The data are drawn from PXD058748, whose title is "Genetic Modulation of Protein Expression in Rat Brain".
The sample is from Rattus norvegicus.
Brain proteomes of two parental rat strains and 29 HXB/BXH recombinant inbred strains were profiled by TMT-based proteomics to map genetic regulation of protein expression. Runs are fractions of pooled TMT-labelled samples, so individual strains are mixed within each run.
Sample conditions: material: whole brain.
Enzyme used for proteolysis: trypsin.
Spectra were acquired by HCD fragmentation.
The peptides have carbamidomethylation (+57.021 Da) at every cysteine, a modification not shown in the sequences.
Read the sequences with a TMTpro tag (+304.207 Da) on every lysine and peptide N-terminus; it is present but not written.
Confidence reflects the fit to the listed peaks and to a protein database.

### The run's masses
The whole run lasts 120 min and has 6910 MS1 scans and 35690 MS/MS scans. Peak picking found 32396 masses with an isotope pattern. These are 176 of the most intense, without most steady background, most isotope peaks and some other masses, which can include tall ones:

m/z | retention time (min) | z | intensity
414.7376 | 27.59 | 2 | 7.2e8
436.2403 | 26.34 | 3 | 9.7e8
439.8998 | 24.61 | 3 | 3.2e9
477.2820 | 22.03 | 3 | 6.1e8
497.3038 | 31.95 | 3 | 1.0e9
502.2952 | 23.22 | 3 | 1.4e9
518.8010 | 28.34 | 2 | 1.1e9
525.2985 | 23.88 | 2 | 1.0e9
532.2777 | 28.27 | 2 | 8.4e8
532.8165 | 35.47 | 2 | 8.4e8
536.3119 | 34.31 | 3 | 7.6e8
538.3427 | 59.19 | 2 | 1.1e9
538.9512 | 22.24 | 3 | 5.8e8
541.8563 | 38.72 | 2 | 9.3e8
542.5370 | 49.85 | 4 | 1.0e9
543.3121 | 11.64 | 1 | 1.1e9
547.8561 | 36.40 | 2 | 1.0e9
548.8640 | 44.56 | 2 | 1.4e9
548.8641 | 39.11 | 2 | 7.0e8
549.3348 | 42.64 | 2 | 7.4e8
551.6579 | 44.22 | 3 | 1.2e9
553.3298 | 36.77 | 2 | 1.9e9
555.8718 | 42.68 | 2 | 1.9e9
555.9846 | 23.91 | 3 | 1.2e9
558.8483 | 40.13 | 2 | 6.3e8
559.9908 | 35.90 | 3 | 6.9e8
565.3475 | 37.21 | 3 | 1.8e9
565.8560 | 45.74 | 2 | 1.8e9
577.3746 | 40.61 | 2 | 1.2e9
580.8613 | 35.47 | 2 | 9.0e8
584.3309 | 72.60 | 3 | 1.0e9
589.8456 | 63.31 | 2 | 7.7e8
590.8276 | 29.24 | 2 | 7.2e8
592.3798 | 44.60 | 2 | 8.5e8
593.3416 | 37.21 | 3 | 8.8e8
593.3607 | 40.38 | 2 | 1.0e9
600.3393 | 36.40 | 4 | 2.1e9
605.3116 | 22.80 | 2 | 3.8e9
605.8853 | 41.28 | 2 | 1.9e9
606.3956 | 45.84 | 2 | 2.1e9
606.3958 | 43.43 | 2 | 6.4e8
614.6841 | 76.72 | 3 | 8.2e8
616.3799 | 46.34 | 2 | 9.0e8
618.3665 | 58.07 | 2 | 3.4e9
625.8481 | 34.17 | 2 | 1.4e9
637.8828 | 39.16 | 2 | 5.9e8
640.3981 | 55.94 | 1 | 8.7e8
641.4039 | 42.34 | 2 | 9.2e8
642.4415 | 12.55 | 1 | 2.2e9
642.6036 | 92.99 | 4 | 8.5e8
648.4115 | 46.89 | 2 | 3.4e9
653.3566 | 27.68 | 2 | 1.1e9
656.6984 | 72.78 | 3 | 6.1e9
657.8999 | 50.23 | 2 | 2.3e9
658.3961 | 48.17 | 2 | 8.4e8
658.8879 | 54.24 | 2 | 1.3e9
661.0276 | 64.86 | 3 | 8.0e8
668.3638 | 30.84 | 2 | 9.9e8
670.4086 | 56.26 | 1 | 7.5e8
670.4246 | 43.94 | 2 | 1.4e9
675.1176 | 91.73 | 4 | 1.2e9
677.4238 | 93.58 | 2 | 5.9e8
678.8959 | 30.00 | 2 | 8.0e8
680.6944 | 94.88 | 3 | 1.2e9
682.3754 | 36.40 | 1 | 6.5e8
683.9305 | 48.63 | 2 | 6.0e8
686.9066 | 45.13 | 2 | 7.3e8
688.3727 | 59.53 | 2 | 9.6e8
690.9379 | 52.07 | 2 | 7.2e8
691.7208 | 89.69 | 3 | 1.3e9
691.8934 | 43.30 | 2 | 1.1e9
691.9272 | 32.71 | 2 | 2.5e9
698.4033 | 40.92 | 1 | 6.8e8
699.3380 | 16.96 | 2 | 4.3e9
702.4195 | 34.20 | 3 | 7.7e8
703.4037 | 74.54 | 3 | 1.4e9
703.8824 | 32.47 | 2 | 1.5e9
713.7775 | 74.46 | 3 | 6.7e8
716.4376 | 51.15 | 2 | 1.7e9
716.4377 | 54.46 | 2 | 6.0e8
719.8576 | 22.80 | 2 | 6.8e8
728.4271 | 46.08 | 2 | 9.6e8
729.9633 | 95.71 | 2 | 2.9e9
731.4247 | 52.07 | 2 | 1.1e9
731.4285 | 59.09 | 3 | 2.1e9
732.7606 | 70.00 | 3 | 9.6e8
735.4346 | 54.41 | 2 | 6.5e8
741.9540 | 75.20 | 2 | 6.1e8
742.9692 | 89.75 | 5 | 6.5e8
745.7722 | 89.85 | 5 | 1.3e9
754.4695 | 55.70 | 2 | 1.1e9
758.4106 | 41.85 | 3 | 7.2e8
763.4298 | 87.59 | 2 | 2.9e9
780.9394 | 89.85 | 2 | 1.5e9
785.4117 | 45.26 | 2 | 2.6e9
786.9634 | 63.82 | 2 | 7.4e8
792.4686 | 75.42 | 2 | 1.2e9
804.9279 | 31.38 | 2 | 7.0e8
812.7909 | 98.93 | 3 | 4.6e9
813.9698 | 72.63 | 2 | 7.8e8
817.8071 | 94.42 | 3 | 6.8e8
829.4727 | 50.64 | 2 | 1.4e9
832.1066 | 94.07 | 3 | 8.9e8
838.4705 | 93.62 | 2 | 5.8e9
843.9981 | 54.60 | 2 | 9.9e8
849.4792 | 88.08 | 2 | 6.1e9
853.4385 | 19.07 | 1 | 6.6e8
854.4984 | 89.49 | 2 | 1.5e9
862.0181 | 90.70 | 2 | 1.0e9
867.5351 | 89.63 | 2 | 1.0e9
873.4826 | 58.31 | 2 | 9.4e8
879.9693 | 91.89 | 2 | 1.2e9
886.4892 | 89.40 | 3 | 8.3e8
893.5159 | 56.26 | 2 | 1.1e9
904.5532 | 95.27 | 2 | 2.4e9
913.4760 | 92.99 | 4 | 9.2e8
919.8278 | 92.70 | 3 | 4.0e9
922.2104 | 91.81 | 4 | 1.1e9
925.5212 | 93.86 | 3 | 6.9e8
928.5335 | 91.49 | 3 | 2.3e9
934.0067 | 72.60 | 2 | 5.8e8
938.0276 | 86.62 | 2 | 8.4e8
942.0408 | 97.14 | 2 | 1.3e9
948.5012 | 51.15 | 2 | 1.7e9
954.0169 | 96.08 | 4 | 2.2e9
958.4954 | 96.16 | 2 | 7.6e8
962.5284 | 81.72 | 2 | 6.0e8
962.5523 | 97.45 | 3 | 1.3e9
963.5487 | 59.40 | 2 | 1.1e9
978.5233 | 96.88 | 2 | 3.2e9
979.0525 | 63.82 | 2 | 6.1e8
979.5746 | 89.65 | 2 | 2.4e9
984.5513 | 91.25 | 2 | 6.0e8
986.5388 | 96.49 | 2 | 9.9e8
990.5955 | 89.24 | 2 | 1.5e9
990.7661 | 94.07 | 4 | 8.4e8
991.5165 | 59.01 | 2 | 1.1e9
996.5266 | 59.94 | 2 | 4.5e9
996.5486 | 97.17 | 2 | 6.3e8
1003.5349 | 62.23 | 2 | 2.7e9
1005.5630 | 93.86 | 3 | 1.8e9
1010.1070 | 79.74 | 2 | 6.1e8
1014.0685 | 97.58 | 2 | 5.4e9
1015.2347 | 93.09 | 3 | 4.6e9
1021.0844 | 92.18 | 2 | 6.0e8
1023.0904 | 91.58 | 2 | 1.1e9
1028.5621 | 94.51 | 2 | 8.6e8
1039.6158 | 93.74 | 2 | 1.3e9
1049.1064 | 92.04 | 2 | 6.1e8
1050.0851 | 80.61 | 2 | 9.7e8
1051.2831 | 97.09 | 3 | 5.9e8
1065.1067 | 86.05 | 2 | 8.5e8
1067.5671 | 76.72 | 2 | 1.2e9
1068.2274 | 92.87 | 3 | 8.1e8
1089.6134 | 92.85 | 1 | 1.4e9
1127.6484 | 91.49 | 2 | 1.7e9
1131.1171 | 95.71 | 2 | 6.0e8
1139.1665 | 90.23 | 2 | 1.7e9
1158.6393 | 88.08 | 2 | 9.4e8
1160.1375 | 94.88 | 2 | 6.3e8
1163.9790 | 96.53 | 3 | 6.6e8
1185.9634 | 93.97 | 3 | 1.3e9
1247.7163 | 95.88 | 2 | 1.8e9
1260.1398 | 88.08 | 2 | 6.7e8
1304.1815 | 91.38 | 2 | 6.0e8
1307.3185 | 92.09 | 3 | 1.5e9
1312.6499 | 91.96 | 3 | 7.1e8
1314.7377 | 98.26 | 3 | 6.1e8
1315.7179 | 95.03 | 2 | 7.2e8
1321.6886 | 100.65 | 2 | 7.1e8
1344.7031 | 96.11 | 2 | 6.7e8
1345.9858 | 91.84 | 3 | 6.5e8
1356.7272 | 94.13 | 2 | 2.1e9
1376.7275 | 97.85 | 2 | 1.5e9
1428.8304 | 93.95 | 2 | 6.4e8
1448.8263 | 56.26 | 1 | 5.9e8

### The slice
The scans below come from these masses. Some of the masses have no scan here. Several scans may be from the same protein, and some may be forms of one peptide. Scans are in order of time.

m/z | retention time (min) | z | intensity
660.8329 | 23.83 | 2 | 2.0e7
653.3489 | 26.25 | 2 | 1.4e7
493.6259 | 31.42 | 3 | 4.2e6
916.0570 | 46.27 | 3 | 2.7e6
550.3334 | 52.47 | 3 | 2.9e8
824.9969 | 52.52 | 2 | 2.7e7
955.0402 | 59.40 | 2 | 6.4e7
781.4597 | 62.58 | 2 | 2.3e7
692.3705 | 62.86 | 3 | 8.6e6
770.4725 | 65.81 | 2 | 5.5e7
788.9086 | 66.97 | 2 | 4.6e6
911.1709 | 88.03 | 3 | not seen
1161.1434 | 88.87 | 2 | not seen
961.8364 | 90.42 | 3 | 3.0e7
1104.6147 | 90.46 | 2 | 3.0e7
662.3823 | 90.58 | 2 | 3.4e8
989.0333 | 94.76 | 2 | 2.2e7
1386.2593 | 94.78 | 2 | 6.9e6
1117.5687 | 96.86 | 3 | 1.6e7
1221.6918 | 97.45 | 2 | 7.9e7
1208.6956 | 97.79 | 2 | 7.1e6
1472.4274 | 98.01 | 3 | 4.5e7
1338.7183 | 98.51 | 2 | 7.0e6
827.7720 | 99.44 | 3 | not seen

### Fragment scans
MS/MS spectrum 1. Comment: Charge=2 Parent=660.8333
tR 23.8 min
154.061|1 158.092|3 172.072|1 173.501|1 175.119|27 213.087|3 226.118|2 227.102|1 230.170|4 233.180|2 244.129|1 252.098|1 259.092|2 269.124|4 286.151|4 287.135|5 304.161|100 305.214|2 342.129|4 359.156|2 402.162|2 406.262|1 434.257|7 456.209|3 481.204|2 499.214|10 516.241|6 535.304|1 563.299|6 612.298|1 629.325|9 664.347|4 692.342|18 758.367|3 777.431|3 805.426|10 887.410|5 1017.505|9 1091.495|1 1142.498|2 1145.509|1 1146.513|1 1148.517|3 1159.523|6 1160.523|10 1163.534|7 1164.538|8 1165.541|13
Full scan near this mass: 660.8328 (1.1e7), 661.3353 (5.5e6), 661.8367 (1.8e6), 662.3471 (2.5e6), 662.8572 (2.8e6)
Top hit: EEELPDER
Match confidence: 0.99
From: DDHD domain containing 1 (Ddhd1, A0A8I5ZSB2)
Assigned peaks:
- 158.092: y1-NH3
- 175.119: y1
- 213.087: int PD
- 259.092: int EE
- 286.151: y2-H2O
- 287.135: y2-NH3
- 304.161: y2
- 305.214: tag ion
- 342.129: int PDE
- 402.162: y3-NH3
- 406.262: a1
- 434.257: b1
- 499.214: y4-NH3
- 516.241: y4
- 535.304: a2
- 563.299: b2
- 612.298: y5-NH3
- 629.325: y5
- 664.347: a3
- 692.342: b3
- 758.367: y6
- 777.431: a4
- 805.426: b4
- 887.410: y7
- 1017.505: b6

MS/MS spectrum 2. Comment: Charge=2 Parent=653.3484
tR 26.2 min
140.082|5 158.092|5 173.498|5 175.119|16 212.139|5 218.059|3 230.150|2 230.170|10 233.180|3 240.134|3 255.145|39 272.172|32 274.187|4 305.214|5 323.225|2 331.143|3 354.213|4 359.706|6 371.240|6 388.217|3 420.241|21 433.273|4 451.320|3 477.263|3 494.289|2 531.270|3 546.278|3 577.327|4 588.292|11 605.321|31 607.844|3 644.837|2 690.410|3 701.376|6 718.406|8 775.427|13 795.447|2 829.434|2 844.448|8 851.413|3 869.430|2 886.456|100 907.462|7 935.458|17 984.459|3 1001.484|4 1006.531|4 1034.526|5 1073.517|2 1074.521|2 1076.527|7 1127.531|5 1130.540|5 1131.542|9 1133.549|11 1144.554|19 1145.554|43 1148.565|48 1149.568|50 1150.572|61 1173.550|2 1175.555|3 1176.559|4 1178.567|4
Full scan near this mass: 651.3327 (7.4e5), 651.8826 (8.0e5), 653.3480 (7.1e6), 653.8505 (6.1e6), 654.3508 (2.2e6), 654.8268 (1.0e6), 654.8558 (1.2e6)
Top hit: DGQIGCVPR
Match confidence: 0.99
From: CCN family member 3 (Ccn3, Q9QZQ5)
Assigned peaks:
- 158.092: y1-NH3
- 175.119: y1
- 218.059: int GC
- 255.145: y2-NH3
- 272.172: y2
- 305.214: tag ion
- 331.143: int IGC
- 354.213: y3-NH3
- 371.240: y3
- 420.241: b1
- 477.263: b2
- 531.270: y4
- 577.327: a3
- 588.292: y5
- 605.321: b3
- 644.837: p-NH3++
- 690.410: a4
- 701.376: y6
- 718.406: b4
- 775.427: b5
- 829.434: y7
- 869.430: y8-NH3
- 886.456: y8
- 907.462: a6
- 935.458: b6
- 1006.531: a7
- 1034.526: b7

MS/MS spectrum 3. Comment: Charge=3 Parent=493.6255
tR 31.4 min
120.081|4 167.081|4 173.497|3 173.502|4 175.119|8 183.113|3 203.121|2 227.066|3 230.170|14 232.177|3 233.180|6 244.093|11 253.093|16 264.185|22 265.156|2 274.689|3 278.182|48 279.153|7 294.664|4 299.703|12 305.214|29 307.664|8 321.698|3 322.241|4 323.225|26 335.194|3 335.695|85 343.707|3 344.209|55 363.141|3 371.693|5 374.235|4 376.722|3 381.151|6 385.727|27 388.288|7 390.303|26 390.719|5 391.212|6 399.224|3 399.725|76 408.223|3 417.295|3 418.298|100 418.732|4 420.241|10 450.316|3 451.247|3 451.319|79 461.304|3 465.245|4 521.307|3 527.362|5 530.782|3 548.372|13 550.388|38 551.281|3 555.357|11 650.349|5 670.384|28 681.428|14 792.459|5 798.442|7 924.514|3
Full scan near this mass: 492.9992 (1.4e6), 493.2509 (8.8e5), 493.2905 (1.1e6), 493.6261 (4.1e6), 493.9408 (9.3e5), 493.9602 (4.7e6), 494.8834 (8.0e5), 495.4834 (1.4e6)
Top hit: LHDQMVK
Match confidence: 0.99
From: Ubiquitin conjugation factor E4 A (Ube4a, Q6P7A2)
Assigned peaks:
- 244.093: int DQ
- 253.093: int HD
- 278.182: b2++
- 305.214: tag ion
- 335.695: b3++
- 381.151: int HDQ
- 390.303: a1
- 390.719: b4-H2O++
- 391.212: b4-NH3++
- 399.725: b4++
- 418.298: b1
- 451.319: y1
- 465.245: b5++
- 527.362: a2
- 550.388: y2
- 555.357: b2
- 670.384: b3
- 681.428: y3
- 792.459: y4-NH3
- 798.442: b4
- 924.514: y5

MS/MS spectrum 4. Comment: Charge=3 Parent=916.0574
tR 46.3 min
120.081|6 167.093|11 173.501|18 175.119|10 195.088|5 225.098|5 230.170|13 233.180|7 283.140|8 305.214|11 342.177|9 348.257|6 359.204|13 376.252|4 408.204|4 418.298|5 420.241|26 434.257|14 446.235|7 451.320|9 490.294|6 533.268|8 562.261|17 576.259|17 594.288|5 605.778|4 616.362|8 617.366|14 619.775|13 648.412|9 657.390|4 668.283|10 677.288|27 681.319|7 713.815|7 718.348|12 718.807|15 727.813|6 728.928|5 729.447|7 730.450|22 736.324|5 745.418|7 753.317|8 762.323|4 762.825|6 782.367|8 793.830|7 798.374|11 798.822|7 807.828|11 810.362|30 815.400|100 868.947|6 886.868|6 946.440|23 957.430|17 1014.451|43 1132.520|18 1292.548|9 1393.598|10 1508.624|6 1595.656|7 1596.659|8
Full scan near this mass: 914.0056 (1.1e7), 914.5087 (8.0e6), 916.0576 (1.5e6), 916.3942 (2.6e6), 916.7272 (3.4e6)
Top hit: ECSEFGHSDTCWMPGQSSPSR
Match confidence: 0.99
From: Protocadherin 1 (Pcdh1, A0A8I5XVV3)
Assigned peaks:
- 120.081: imm(F)
- 167.093: int GH-CO
- 175.119: y1
- 195.088: int GH
- 225.098: int HS
- 283.140: int PGQ
- 305.214: tag ion
- 342.177: y3-NH3
- 359.204: y3
- 408.204: y8++
- 434.257: b1
- 446.235: y4
- 533.268: y5
- 576.259: b7++
- 594.288: b2
- 619.775: b8++
- 668.283: b9-H2O++
- 677.288: b9++
- 681.319: b3
- 718.348: y7
- 718.807: b10-H2O++
- 727.813: b10++
- 782.367: a4
- 798.374: y8-NH3
- 798.822: b11-H2O++
- 807.828: b11++
- 810.362: b4
- 815.400: y8
- 946.440: y9
- 957.430: b5
- 1014.451: b6
- 1132.520: y10
- 1292.548: y11
- 1393.598: y12
- 1508.624: y13
- 1595.656: y14
- 1596.659: y14 isotope

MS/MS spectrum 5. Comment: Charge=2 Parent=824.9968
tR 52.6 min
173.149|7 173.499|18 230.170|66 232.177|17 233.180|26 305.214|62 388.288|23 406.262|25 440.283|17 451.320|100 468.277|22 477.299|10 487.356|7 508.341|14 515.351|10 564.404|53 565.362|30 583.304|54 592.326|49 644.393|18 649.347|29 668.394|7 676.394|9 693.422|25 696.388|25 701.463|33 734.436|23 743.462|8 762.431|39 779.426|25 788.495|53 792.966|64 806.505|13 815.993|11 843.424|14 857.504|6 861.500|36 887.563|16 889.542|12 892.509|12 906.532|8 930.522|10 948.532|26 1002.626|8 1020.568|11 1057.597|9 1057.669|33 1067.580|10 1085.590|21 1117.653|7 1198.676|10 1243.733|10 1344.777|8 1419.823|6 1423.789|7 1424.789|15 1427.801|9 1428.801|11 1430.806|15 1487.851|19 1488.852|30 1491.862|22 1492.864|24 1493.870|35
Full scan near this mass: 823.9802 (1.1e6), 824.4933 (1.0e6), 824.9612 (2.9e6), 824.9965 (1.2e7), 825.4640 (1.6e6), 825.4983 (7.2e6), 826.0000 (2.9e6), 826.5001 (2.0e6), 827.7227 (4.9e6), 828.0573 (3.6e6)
Top hit: TADGIVSHLK
Match confidence: 0.99
From: Protein disulfide-isomerase A3 (Pdia3, P11598)
Assigned peaks:
- 305.214: tag ion
- 406.262: b1
- 451.320: y1
- 477.299: b2
- 564.404: y2
- 592.326: b3
- 649.347: b4
- 701.463: y3
- 734.436: a5
- 762.431: b5
- 788.495: y4
- 815.993: p-H2O++
- 861.500: b6
- 887.563: y5
- 930.522: b7-H2O
- 948.532: b7
- 1057.597: a8
- 1057.669: y7
- 1067.580: b8-H2O
- 1085.590: b8
- 1198.676: b9
- 1243.733: y9

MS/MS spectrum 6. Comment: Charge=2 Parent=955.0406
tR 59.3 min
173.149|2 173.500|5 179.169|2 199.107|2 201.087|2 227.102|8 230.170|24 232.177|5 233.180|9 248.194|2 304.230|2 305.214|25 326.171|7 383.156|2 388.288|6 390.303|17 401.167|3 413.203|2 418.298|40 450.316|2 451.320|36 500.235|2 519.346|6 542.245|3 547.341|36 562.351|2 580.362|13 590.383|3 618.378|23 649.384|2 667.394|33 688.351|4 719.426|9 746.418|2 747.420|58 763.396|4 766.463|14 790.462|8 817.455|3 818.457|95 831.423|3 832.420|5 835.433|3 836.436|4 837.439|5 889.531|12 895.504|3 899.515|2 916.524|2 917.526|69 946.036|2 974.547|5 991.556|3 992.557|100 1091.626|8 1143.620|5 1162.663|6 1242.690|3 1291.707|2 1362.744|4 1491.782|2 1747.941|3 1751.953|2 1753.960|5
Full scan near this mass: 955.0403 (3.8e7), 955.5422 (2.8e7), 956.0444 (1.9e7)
Top hit: LEAEAVPEVSEK
Match confidence: 0.99
From: Glutaredoxin-3 (Glrx3, Q9JLZ1)
Assigned peaks:
- 199.107: int PE-CO
- 201.087: int EA
- 227.102: int PE
- 305.214: tag ion
- 326.171: int VPE
- 390.303: a1
- 401.167: int EAEA
- 413.203: int PEVS
- 418.298: b1
- 451.320: y1
- 519.346: a2
- 542.245: int PEVSE
- 547.341: b2
- 562.351: y2-H2O
- 580.362: y2
- 590.383: a3
- 618.378: b3
- 649.384: y3-H2O
- 667.394: y3
- 719.426: a4
- 747.420: b4
- 766.463: y4
- 790.462: a5
- 818.457: b5
- 889.531: a6
- 895.504: y5
- 899.515: b6-H2O
- 917.526: b6
- 946.036: p-H2O++
- 974.547: y6-H2O
- 992.557: y6
- 1091.626: y7
- 1143.620: b8
- 1162.663: y8
- 1242.690: b9
- 1291.707: y9
- 1362.744: y10
- 1491.782: y11

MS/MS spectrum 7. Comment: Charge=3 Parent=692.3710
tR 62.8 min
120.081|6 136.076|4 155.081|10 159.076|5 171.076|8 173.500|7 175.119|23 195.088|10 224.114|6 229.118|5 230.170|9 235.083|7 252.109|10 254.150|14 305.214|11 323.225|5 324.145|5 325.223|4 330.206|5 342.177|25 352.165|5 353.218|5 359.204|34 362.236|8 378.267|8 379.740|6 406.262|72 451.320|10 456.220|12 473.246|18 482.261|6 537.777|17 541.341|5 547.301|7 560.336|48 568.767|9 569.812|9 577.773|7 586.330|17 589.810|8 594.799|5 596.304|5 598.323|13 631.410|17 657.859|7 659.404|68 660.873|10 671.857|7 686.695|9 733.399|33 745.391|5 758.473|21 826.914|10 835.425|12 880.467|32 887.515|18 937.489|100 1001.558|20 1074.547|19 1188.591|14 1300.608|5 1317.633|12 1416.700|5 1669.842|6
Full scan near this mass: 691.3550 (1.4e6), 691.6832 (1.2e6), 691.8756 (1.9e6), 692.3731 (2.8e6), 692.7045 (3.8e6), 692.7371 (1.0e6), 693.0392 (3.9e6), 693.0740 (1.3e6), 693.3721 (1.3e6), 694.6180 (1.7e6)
Top hit: TPGVVENHGFFLNPSR
Match confidence: 0.99
From: Ubiquitin conjugation factor E4 A (Ube4a, Q6P7A2)
Assigned peaks:
- 120.081: imm(F)
- 155.081: int PG
- 175.119: y1
- 195.088: int HG
- 224.114: int NH-CO
- 229.118: int VE
- 252.109: int NH
- 254.150: int PGV
- 305.214: tag ion
- 342.177: y3-NH3
- 352.165: int GFF
- 353.218: int PGVV
- 359.204: y3
- 378.267: a1
- 406.262: b1
- 456.220: y4-NH3
- 473.246: y4
- 482.261: int PGVVE
- 537.777: y9++
- 560.336: b3
- 569.812: b8++
- 586.330: y5
- 589.810: b9-NH3++
- 594.799: y10++
- 596.304: int PGVVEN
- 598.323: b9++
- 631.410: a4
- 659.404: b4
- 671.857: b10++
- 686.695: p-NH3+++
- 733.399: y6
- 745.391: b11++
- 758.473: b5
- 826.914: y15-NH3++
- 835.425: y15++
- 880.467: y7
- 887.515: b6
- 937.489: y8
- 1001.558: b7
- 1074.547: y9
- 1188.591: y10
- 1300.608: y11-NH3
- 1317.633: y11
- 1416.700: y12
- 1669.842: y15

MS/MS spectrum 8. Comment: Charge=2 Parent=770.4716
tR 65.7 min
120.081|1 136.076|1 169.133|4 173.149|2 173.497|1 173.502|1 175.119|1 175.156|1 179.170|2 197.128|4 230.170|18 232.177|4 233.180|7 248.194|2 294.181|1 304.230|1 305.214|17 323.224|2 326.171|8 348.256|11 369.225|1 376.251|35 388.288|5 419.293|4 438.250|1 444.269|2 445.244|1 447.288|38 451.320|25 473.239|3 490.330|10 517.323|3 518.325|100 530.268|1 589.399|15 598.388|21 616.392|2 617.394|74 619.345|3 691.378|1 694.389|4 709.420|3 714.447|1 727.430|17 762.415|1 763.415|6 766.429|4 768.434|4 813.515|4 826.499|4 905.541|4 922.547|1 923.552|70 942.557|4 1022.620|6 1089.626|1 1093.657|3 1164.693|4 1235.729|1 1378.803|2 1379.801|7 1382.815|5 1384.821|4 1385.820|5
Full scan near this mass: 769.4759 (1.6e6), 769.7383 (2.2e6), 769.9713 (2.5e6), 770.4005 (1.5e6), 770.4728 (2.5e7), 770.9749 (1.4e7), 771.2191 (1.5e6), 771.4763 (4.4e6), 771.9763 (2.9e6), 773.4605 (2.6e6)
Top hit: AAAVPVEFK
Match confidence: 0.99
From: Isocitrate dehydrogenase [NAD] subunit beta, mitochondrial (Idh3B, Q68FX0)
Assigned peaks:
- 120.081: imm(F)
- 169.133: int VP-CO
- 197.128: int VP
- 305.214: tag ion
- 326.171: int PVE
- 348.256: a1
- 376.251: b1
- 419.293: a2
- 447.288: b2
- 451.320: y1
- 473.239: int PVEF
- 490.330: a3
- 518.325: b3
- 589.399: a4
- 598.388: y2
- 617.394: b4
- 709.420: y3-H2O
- 714.447: b5
- 727.430: y3
- 813.515: b6
- 826.499: y4
- 905.541: y5-H2O
- 923.552: y5
- 942.557: b7
- 1022.620: y6
- 1089.626: b8
- 1093.657: y7
- 1164.693: y8

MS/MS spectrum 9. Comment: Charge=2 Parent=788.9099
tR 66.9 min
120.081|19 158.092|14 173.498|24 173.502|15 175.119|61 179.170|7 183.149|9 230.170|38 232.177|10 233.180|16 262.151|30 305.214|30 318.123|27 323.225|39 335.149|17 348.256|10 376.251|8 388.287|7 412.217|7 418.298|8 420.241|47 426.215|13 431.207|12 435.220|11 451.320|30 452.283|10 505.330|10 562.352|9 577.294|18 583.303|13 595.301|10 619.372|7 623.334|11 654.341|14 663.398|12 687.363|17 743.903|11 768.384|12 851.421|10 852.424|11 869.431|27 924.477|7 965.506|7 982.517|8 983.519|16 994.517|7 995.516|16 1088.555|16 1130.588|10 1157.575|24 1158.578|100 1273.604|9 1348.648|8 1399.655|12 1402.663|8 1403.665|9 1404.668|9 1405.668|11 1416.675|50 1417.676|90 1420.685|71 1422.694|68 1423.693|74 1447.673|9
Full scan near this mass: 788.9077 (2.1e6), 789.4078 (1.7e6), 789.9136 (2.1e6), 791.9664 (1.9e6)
Top hit: DYANTLFICR
Match confidence: 0.99
From: DIS3-like exonuclease 2 (Dis3l2, A0A0G2K6W6)
Assigned peaks:
- 120.081: imm(F)
- 158.092: y1-NH3
- 175.119: y1
- 305.214: tag ion
- 318.123: y2-NH3
- 335.149: y2
- 420.241: b1
- 431.207: y3-NH3
- 577.294: y4-H2O
- 583.303: b2
- 595.301: y4
- 654.341: b3
- 768.384: b4
- 851.421: b5-H2O
- 869.431: b5
- 982.517: b6
- 994.517: y8
- 1157.575: y9

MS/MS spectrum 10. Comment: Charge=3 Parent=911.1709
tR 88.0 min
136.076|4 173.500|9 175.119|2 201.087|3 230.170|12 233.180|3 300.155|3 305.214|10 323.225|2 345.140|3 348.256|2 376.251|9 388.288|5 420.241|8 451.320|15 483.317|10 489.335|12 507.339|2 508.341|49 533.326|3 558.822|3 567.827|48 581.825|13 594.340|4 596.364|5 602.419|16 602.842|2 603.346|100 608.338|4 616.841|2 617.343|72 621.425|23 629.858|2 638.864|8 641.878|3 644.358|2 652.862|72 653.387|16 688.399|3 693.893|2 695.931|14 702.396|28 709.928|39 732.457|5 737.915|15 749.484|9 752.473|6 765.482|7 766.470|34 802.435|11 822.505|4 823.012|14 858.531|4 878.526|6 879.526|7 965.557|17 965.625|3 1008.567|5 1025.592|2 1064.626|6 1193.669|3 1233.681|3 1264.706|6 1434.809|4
Top hit: ALIYGGEM(ox)AAAVAEVSEQLGK
Match confidence: 0.90
From: Long-chain fatty acid transport protein 1 (Slc27a1, P97849)
Assigned peaks:
- 136.076: imm(Y)
- 300.155: int VAE
- 305.214: tag ion
- 345.140: int SEQ
- 348.256: a1
- 376.251: b1
- 451.320: y1
- 489.335: b2
- 508.341: y2
- 602.419: b3
- 621.425: y3
- 732.457: y4-NH3
- 749.484: y4
- 765.482: b4
- 822.505: b5
- 878.526: y5
- 879.526: b6
- 965.557: y6
- 1008.567: b7
- 1064.626: y7
- 1193.669: y8
- 1233.681: b10-CH4SO
- 1264.706: y9
- 1434.809: y11

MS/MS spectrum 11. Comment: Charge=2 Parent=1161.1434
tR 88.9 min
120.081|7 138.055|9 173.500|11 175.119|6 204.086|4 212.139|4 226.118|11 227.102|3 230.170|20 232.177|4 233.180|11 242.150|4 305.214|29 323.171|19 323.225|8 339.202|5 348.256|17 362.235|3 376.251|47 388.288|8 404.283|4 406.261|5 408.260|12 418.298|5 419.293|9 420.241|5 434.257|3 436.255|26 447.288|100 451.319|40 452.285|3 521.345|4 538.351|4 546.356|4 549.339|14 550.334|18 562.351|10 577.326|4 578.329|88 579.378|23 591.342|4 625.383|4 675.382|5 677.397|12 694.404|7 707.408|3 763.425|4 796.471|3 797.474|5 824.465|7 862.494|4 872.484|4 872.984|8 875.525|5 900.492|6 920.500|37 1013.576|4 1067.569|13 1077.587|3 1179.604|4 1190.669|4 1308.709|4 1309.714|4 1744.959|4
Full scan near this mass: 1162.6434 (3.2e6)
Top hit: AAMPPQIIQFPEDQK
Match confidence: 0.99
From: Myosin light chain kinase, smooth muscle (Mylk, D3ZFU9)
Assigned peaks:
- 120.081: imm(F)
- 226.118: int PQ
- 227.102: int PE
- 242.150: int QI
- 305.214: tag ion
- 323.171: int PPQ
- 339.202: int PQI
- 348.256: a1
- 376.251: b1
- 419.293: a2
- 436.255: int PPQI
- 447.288: b2
- 451.319: y1
- 452.285: int PQII
- 549.339: int PPQII
- 550.334: a3
- 562.351: y2-NH3
- 578.329: b3
- 579.378: y2
- 675.382: b4
- 677.397: int PPQIIQ
- 694.404: y3
- 872.484: y12++
- 872.984: y12++ isotope
- 900.492: b6
- 920.500: y5
- 1013.576: b7
- 1067.569: y6
- 1308.709: y8
- 1309.714: y8 isotope

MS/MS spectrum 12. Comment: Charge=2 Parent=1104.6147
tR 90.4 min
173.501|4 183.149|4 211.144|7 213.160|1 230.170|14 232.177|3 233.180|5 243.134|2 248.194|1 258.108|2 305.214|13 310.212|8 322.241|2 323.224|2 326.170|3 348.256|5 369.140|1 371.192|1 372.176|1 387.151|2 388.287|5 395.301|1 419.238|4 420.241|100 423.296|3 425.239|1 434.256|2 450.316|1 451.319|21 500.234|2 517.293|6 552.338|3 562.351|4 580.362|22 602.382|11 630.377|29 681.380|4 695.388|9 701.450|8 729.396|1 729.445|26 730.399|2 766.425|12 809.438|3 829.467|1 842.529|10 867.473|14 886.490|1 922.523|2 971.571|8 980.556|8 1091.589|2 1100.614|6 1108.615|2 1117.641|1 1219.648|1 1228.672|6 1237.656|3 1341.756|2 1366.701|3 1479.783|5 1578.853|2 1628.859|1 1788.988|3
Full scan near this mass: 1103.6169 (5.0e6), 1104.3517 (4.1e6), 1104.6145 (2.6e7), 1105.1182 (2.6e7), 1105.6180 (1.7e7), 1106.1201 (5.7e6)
Top hit: DPLVLEEQLTADEK
Match confidence: 0.99
From: Glutaryl-CoA dehydrogenase, mitochondrial (Gcdh, A6IY64)
Assigned peaks:
- 183.149: int PL-CO
- 211.144: int PL
- 213.160: int LV
- 243.134: int LE
- 258.108: int EQ
- 305.214: tag ion
- 310.212: int PLV
- 369.140: int EEQ-H2O
- 371.192: int EQL
- 372.176: int LEE
- 387.151: int EEQ
- 420.241: b1
- 423.296: int PLVL
- 451.319: y1
- 500.234: int LEEQ
- 517.293: b2
- 552.338: int PLVLE
- 562.351: y2-H2O
- 580.362: y2
- 602.382: a3
- 630.377: b3
- 681.380: int PLVLEE
- 695.388: y3
- 701.450: a4
- 729.445: b4
- 766.425: y4
- 842.529: b5
- 867.473: y5
- 886.490: y13-NH3++
- 971.571: b6
- 980.556: y6
- 1091.589: y7-NH3
- 1100.614: b7
- 1108.615: y7
- 1219.648: y8-H2O
- 1228.672: b8
- 1237.656: y8
- 1341.756: b9
- 1366.701: y9
- 1479.783: y10
- 1578.853: y11
- 1628.859: b12
- 1788.988: y13

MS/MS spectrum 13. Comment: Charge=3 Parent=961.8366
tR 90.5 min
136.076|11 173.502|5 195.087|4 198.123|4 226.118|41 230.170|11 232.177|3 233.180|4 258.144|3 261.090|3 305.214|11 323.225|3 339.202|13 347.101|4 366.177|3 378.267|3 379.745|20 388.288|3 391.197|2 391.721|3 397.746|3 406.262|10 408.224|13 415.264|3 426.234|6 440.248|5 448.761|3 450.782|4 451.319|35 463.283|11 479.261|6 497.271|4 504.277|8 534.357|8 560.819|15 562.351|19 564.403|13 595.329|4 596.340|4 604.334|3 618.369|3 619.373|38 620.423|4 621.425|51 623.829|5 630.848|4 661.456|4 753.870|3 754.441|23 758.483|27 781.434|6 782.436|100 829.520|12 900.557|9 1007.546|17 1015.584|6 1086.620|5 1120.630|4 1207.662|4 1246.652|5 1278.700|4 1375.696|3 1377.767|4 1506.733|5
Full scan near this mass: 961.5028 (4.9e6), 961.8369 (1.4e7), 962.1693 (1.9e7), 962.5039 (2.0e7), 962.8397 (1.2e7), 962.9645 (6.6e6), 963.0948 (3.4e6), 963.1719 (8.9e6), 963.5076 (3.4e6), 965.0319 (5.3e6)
Top hit: TGVGYPQLSAVMECADAAHGLK
Match confidence: 0.99
From: GMP reductase (Gmpr2, A0A0G2JX25)
Assigned peaks:
- 136.076: imm(Y)
- 195.087: int HG
- 198.123: int PQ-CO
- 226.118: int PQ
- 258.144: int SAV
- 261.090: int ME
- 305.214: tag ion
- 339.202: int PQL
- 347.101: int CAD
- 378.267: a1
- 379.745: y4++
- 406.262: b1
- 415.264: y5++
- 426.234: int PQLS
- 450.782: y6++
- 451.319: y1
- 463.283: b2
- 497.271: int PQLSA
- 534.357: a3
- 562.351: b3
- 564.403: y2
- 596.340: int PQLSAV
- 619.373: b4
- 621.425: y3
- 623.829: y9++
- 753.870: y11++
- 754.441: a5
- 758.483: y4
- 782.436: b5
- 829.520: y5
- 900.557: y6
- 1007.546: b7
- 1015.584: y7
- 1086.620: y8
- 1120.630: b8
- 1207.662: b9
- 1246.652: y9
- 1278.700: b10
- 1375.696: y10
- 1377.767: b11
- 1506.733: y11

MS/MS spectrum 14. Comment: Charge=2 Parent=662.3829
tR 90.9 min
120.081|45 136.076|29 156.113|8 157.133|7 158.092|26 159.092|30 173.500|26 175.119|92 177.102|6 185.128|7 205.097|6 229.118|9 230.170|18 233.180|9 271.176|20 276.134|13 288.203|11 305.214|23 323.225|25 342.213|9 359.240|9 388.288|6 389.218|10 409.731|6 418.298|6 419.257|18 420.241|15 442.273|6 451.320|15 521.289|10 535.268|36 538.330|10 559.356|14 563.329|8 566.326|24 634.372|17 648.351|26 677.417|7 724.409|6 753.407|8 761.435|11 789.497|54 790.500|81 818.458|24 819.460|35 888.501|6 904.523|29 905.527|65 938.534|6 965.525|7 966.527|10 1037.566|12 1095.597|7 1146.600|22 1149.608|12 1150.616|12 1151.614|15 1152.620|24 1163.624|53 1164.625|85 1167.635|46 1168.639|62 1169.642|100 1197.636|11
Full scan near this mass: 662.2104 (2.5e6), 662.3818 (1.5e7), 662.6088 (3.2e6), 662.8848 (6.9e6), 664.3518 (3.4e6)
Top hit: DDLLGFALR
Match confidence: 0.99
From: Phosphoserine aminotransferase (Psat1, A0A0G2KAC0)
Assigned peaks:
- 120.081: imm(F)
- 158.092: y1-NH3
- 175.119: y1
- 271.176: y2-NH3
- 276.134: int GFA
- 288.203: y2
- 305.214: tag ion
- 342.213: y3-NH3
- 359.240: y3
- 389.218: int LGFA
- 420.241: b1
- 535.268: b2
- 563.329: y5
- 648.351: b3
- 761.435: b4
- 789.497: y7
- 818.458: b5
- 904.523: y8
- 965.525: b6

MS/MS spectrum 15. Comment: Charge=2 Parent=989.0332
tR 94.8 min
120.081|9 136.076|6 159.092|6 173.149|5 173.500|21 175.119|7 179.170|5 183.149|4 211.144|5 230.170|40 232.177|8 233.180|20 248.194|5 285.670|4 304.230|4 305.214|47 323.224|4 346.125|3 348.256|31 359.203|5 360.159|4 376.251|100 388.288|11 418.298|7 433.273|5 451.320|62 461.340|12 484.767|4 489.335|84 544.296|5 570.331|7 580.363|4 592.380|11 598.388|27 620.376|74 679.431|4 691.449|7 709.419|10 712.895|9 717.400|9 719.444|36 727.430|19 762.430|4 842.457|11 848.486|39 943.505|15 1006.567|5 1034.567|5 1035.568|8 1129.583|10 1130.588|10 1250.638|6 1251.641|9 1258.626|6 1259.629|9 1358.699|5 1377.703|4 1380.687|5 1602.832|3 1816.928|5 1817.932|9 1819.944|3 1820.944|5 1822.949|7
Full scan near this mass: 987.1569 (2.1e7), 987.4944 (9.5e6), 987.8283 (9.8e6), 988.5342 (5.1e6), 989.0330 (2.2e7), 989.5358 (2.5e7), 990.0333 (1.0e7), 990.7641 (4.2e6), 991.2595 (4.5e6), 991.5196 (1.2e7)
Top hit: ALMVEWTDEFK
Match confidence: 0.99
From: RCG55706 (Stam, A0A0G2K9W6)
Assigned peaks:
- 120.081: imm(F)
- 159.092: imm(W)
- 305.214: tag ion
- 346.125: int TDE
- 348.256: a1
- 360.159: int MVE
- 376.251: b1
- 451.320: y1
- 461.340: a2
- 489.335: b2
- 592.380: a3
- 598.388: y2
- 620.376: b3
- 691.449: a4
- 709.419: y3-H2O
- 719.444: b4
- 727.430: y3
- 842.457: y4
- 848.486: b5
- 943.505: y5
- 1006.567: a6
- 1034.567: b6
- 1129.583: y6
- 1130.588: y6 isotope
- 1250.638: b8
- 1258.626: y7
- 1259.629: y7 isotope

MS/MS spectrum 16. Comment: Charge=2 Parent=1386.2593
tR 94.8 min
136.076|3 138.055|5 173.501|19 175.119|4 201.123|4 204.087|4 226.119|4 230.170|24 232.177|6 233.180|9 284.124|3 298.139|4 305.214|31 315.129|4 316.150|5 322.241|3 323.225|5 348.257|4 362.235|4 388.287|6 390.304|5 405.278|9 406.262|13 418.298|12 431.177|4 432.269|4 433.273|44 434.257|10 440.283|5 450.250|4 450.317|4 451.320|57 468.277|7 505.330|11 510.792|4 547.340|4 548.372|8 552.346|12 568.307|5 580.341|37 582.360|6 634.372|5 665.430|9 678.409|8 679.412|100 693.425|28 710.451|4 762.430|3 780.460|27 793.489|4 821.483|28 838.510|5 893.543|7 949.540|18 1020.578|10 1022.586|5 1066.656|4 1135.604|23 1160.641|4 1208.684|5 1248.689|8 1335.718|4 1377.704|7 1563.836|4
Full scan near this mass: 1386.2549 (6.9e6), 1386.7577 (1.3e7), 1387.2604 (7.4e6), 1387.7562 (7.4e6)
Top hit: QFLQQADLSIDSVELTPMK
Match confidence: 0.99
From: Hyccin PI4KA lipid kinase complex subunit 2 (Hycc2, A0ABK0LQQ4)
Assigned peaks:
- 201.123: int LS
- 298.139: int DLS-H2O
- 305.214: tag ion
- 315.129: int QAD
- 316.150: int DLS
- 405.278: a1
- 431.177: int DSVE
- 433.273: b1
- 451.320: y1
- 552.346: a2
- 580.341: b2
- 582.360: y2
- 665.430: a3
- 679.412: y3
- 693.425: b3
- 780.460: y4
- 793.489: a4
- 821.483: b4
- 893.543: y5
- 949.540: b5
- 1020.578: b6
- 1022.586: y6
- 1135.604: b7
- 1208.684: y8
- 1248.689: b8
- 1335.718: b9
- 1563.836: b11

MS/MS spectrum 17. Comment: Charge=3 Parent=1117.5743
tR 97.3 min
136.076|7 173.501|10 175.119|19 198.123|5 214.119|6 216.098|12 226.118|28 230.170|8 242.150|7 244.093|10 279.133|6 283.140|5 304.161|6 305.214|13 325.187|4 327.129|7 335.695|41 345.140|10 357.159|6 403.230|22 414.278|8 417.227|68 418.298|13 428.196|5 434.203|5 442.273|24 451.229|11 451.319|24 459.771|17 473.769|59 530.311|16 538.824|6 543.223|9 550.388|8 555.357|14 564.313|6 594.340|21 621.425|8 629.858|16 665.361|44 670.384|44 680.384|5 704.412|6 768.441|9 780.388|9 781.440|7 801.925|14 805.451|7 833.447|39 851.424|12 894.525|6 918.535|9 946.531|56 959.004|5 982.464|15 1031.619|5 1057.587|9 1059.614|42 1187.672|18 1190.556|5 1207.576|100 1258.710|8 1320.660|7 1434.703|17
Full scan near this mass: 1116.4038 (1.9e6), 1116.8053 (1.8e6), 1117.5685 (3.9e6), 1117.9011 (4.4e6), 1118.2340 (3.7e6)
Top hit: HLDYLIQATNETNVNIPQMADTLFER
Match confidence: 0.99
From: Clathrin coat assembly protein AP180 (Snap91, Q05140)
Assigned peaks:
- 136.076: imm(Y)
- 175.119: y1
- 214.119: int NV
- 216.098: int TN
- 226.118: y3++
- 242.150: int IQ
- 244.093: int NE
- 304.161: y2
- 305.214: tag ion
- 325.187: int NIP
- 327.129: int TNE-H2O
- 335.695: b3++
- 345.140: int TNE
- 357.159: int PQM
- 414.278: a1
- 417.227: b4++
- 428.196: int PQMA
- 434.203: y3-NH3
- 442.273: b1
- 451.229: y3
- 473.769: b5++
- 530.311: b6++
- 543.223: int PQMAD
- 555.357: b2
- 564.313: y4
- 594.340: b7++
- 629.858: b8++
- 665.361: y5
- 670.384: b3
- 680.384: b9++
- 780.388: y6
- 801.925: b11++
- 805.451: a4
- 833.447: b4
- 851.424: y7
- 918.535: a5
- 946.531: b5
- 959.004: b14++
- 982.464: y8
- 1031.619: a6
- 1059.614: b6
- 1187.672: b7
- 1190.556: y10-NH3
- 1207.576: y10
- 1258.710: b8
- 1320.660: y11
- 1434.703: y12

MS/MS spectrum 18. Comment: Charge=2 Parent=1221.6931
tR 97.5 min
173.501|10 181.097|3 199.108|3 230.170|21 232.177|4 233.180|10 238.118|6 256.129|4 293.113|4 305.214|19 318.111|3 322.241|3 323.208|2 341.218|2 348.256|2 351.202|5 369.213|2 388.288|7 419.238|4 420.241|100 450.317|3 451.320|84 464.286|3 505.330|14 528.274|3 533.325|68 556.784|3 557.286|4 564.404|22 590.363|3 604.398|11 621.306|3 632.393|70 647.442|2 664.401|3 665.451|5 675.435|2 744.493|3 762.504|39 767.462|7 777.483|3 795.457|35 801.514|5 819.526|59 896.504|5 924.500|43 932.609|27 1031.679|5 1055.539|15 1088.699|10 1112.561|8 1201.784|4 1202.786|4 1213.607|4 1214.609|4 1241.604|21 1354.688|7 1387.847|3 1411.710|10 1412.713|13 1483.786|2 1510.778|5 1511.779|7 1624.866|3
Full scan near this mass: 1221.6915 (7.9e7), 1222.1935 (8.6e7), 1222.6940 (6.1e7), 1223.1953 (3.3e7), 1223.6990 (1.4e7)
Top hit: DIVYEMGELGVLGPTIK
Match confidence: 0.99
From: Glutaryl-CoA dehydrogenase, mitochondrial (Gcdh, A6IY64)
Assigned peaks:
- 181.097: int PT-H2O
- 199.108: int PT
- 238.118: int GPT-H2O
- 256.129: int GPT
- 293.113: int YE
- 305.214: tag ion
- 318.111: int EMG
- 369.213: int LGPT
- 420.241: b1
- 451.320: y1
- 505.330: a2
- 533.325: b2
- 564.404: y2
- 604.398: a3
- 632.393: b3
- 647.442: y3-H2O
- 665.451: y3
- 744.493: y4-H2O
- 762.504: y4
- 767.462: a4
- 795.457: b4
- 801.514: y5-H2O
- 819.526: y5
- 896.504: a5
- 924.500: b5
- 932.609: y6
- 1031.679: y7
- 1055.539: b6
- 1088.699: y8
- 1112.561: b7
- 1201.784: y9
- 1202.786: y9 isotope
- 1213.607: a8
- 1214.609: a8 isotope
- 1241.604: b8
- 1354.688: b9
- 1387.847: y11
- 1411.710: b10
- 1412.713: b10 isotope
- 1510.778: b11
- 1511.779: b11 isotope

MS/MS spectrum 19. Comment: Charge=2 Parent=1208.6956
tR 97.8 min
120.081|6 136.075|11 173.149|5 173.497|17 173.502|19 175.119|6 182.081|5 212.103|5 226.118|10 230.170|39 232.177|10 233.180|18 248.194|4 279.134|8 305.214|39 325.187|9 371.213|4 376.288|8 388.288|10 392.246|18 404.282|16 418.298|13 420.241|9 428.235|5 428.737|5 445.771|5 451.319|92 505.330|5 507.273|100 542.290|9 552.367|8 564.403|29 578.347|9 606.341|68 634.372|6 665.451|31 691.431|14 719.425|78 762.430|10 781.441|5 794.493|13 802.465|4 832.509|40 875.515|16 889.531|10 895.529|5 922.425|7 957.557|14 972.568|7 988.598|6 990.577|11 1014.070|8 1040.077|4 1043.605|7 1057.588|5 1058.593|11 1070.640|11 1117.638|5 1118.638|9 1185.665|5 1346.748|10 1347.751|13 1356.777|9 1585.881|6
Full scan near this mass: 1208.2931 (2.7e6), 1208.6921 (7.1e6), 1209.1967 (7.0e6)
Top hit: SDVLLGTAGLDIYETLK
Match confidence: 0.99
From: E3 ubiquitin-protein ligase (Itch, A0A0G2K9T1)
Assigned peaks:
- 136.075: imm(Y)
- 305.214: tag ion
- 392.246: b1
- 451.319: y1
- 507.273: b2
- 564.403: y2
- 578.347: a3
- 606.341: b3
- 665.451: y3
- 691.431: a4
- 719.425: b4
- 794.493: y4
- 832.509: b5
- 889.531: b6
- 957.557: y5
- 972.568: b7-H2O
- 990.577: b7
- 1043.605: b8-H2O
- 1070.640: y6
- 1118.638: b9
- 1185.665: y7
- 1346.748: b11
- 1347.751: b11 isotope

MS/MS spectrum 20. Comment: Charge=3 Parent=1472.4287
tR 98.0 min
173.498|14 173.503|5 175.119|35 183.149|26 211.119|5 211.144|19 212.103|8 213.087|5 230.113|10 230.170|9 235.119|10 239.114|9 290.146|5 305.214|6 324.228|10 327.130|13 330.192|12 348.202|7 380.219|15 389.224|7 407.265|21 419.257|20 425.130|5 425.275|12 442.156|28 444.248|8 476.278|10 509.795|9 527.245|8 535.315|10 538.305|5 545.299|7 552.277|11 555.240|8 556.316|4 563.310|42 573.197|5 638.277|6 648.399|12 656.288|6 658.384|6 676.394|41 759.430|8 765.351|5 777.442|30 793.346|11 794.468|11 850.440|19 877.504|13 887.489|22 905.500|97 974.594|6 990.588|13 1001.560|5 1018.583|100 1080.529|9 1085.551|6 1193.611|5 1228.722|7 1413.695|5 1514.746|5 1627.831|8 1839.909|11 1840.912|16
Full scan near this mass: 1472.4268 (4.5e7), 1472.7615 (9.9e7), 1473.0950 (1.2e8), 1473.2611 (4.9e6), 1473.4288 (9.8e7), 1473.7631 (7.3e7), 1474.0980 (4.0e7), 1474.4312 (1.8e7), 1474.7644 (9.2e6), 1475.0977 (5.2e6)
Top hit: NGSITQIPILTMPNDDITHPIPDLTGYITEGQIYVDR
Match confidence: 0.99
From: V-type proton ATPase subunit B, brain isoform (Atp6v1b2, P62815)
Assigned peaks:
- 175.119: y1
- 183.149: int IP-CO
- 211.119: int TH-CO
- 211.144: int IP
- 212.103: int PN
- 213.087: int PD
- 230.113: int TQ
- 235.119: int HP
- 239.114: int TH
- 290.146: y2
- 305.214: tag ion
- 324.228: int IPI
- 327.130: int PND
- 348.202: int HPI
- 419.257: b1
- 425.275: int PILT
- 442.156: int PNDD
- 476.278: b2
- 535.315: a3
- 545.299: b3-H2O
- 552.277: y4
- 555.240: int PNDDI
- 556.316: int PILTM
- 563.310: b3
- 648.399: a4
- 656.288: int PNDDIT
- 658.384: b4-H2O
- 676.394: b4
- 759.430: b5-H2O
- 777.442: b5
- 850.440: y7
- 877.504: a6
- 887.489: b6-H2O
- 905.500: b6
- 990.588: a7
- 1001.560: b7-NH3
- 1018.583: b7
- 1080.529: y9
- 1085.551: y19-NH3++
- 1193.611: y10
- 1228.722: b9
- 1413.695: y12
- 1514.746: y13
- 1627.831: y14
- 1839.909: y16
- 1840.912: y16 isotope

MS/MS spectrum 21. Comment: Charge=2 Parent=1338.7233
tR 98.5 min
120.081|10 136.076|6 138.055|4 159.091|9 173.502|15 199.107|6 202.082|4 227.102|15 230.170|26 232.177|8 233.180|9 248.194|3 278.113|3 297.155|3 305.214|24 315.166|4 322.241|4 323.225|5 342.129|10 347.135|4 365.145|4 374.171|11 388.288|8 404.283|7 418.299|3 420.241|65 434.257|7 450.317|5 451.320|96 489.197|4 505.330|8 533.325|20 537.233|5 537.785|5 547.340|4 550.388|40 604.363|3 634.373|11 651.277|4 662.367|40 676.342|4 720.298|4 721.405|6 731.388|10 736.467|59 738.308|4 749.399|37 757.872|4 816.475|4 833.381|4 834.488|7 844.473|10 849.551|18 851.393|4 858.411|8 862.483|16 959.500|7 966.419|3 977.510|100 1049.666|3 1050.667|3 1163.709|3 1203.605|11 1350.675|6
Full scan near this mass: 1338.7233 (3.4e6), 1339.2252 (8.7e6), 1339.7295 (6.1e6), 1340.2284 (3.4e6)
Top hit: DLESIDPEFYNSLIWVK
Match confidence: 0.99
From: E3 ubiquitin-protein ligase (Itch, A0A0G2K9T1)
Assigned peaks:
- 120.081: imm(F)
- 136.076: imm(Y)
- 159.091: imm(W)
- 199.107: int PE-CO
- 202.082: int NS
- 227.102: int PE
- 278.113: int YN
- 297.155: int NSL-H2O
- 305.214: tag ion
- 315.166: int NSL
- 342.129: int DPE
- 347.135: int YNS-H2O
- 365.145: int YNS
- 374.171: int PEF
- 420.241: b1
- 451.320: y1
- 489.197: int DPEF
- 505.330: a2
- 533.325: b2
- 537.233: int PEFY
- 550.388: y2
- 634.373: a3
- 651.277: int PEFYN
- 662.367: b3
- 721.405: a4
- 731.388: b4-H2O
- 736.467: y3
- 738.308: int PEFYNS
- 749.399: b4
- 834.488: a5
- 844.473: b5-H2O
- 849.551: y4
- 862.483: b5
- 959.500: b6-H2O
- 977.510: b6
- 1049.666: y6
- 1050.667: y6 isotope
- 1163.709: y7
- 1203.605: b8
- 1350.675: b9

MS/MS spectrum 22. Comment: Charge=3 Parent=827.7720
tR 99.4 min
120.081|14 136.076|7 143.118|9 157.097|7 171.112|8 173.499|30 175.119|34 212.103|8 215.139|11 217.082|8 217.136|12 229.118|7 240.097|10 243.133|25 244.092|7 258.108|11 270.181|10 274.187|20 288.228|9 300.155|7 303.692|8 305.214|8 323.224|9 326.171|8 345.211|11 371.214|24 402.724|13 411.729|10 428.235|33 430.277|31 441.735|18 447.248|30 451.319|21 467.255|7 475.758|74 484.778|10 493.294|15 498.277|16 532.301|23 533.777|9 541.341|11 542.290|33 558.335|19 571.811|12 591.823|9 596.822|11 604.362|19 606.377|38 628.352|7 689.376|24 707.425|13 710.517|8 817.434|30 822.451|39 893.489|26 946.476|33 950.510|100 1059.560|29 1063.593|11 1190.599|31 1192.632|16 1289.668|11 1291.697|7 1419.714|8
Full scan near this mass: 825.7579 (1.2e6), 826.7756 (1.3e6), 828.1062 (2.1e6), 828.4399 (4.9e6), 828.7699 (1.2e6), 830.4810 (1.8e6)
Top hit: STITDAGLEVMLEQMQGVVR
Match confidence: 0.99
From: F-box/LRR-repeat protein 16 (Fbxl16, Q5MJ12)
Assigned peaks:
- 143.118: int GL-CO
- 157.097: int GV
- 171.112: int GL
- 175.119: y1
- 215.139: int TI
- 217.082: int TD
- 229.118: int EV
- 240.097: int EQ-H2O
- 243.133: int LE
- 244.092: int DAG
- 258.108: int EQ
- 274.187: y2
- 300.155: int GLE
- 305.214: tag ion
- 430.277: y4
- 493.294: b2
- 558.335: y5
- 606.377: b3
- 689.376: y6
- 707.425: b4
- 817.434: y7
- 822.451: b5
- 893.489: b6
- 946.476: y8
- 950.510: b7
- 1059.560: y9
- 1063.593: b8
- 1190.599: y10
- 1192.632: b9
- 1289.668: y11
- 1291.697: b10

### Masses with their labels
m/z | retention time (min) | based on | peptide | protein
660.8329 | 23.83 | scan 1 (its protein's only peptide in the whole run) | EEELPDER | Ddhd1 (rests on one peptide)
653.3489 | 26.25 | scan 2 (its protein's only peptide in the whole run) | DGQIGCVPR | Ccn3 (rests on one peptide)
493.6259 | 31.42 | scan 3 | LHDQMVK | Ube4a
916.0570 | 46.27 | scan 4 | ECSEFGHSDTCWMPGQSSPSR | Pcdh1
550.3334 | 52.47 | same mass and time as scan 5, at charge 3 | TADGIVSHLK | Pdia3
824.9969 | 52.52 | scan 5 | TADGIVSHLK | Pdia3
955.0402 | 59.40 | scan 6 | LEAEAVPEVSEK | Glrx3
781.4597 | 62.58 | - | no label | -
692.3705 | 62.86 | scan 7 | TPGVVENHGFFLNPSR | Ube4a
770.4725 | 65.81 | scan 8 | AAAVPVEFK | Idh3B
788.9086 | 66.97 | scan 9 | DYANTLFICR | Dis3l2
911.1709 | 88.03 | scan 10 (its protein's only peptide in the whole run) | ALIYGGEM(ox)AAAVAEVSEQLGK | Slc27a1 (rests on one peptide)
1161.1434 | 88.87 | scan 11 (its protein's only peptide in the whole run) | AAMPPQIIQFPEDQK | Mylk (rests on one peptide)
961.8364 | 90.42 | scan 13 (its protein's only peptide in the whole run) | TGVGYPQLSAVMECADAAHGLK | Gmpr2 (rests on one peptide)
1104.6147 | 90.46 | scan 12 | DPLVLEEQLTADEK | Gcdh
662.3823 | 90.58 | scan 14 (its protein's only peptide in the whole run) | DDLLGFALR | Psat1 (rests on one peptide)
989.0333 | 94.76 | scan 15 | ALMVEWTDEFK | Stam
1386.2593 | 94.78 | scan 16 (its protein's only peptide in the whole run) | QFLQQADLSIDSVELTPMK | Hycc2 (rests on one peptide)
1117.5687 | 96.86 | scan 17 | HLDYLIQATNETNVNIPQMADTLFER | Snap91
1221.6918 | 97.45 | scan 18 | DIVYEMGELGVLGPTIK | Gcdh
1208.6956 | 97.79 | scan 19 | SDVLLGTAGLDIYETLK | Itch
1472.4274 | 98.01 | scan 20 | NGSITQIPILTMPNDDITHPIPDLTGYITEGQIYVDR | Atp6v1b2
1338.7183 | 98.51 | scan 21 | DLESIDPEFYNSLIWVK | Itch
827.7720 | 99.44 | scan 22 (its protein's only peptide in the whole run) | STITDAGLEVMLEQMQGVVR | Fbxl16 (rests on one peptide)

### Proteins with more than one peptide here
- Scans 3 and 7: 2 peptides of Ubiquitin conjugation factor E4 A (Ube4a, Q6P7A2). These scans cover residues 342-357 and 525-531 of its 1066 residues.
- Scans 12 and 18: 2 peptides of Glutaryl-CoA dehydrogenase, mitochondrial (Gcdh, A6IY64). These scans cover residues 61-74 and 104-120 of its 447 residues.
- Scans 19 and 21: 2 peptides of E3 ubiquitin-protein ligase (Itch, A0A0G2K9T1). These scans cover residues 91-107 and 637-653 of its 864 residues.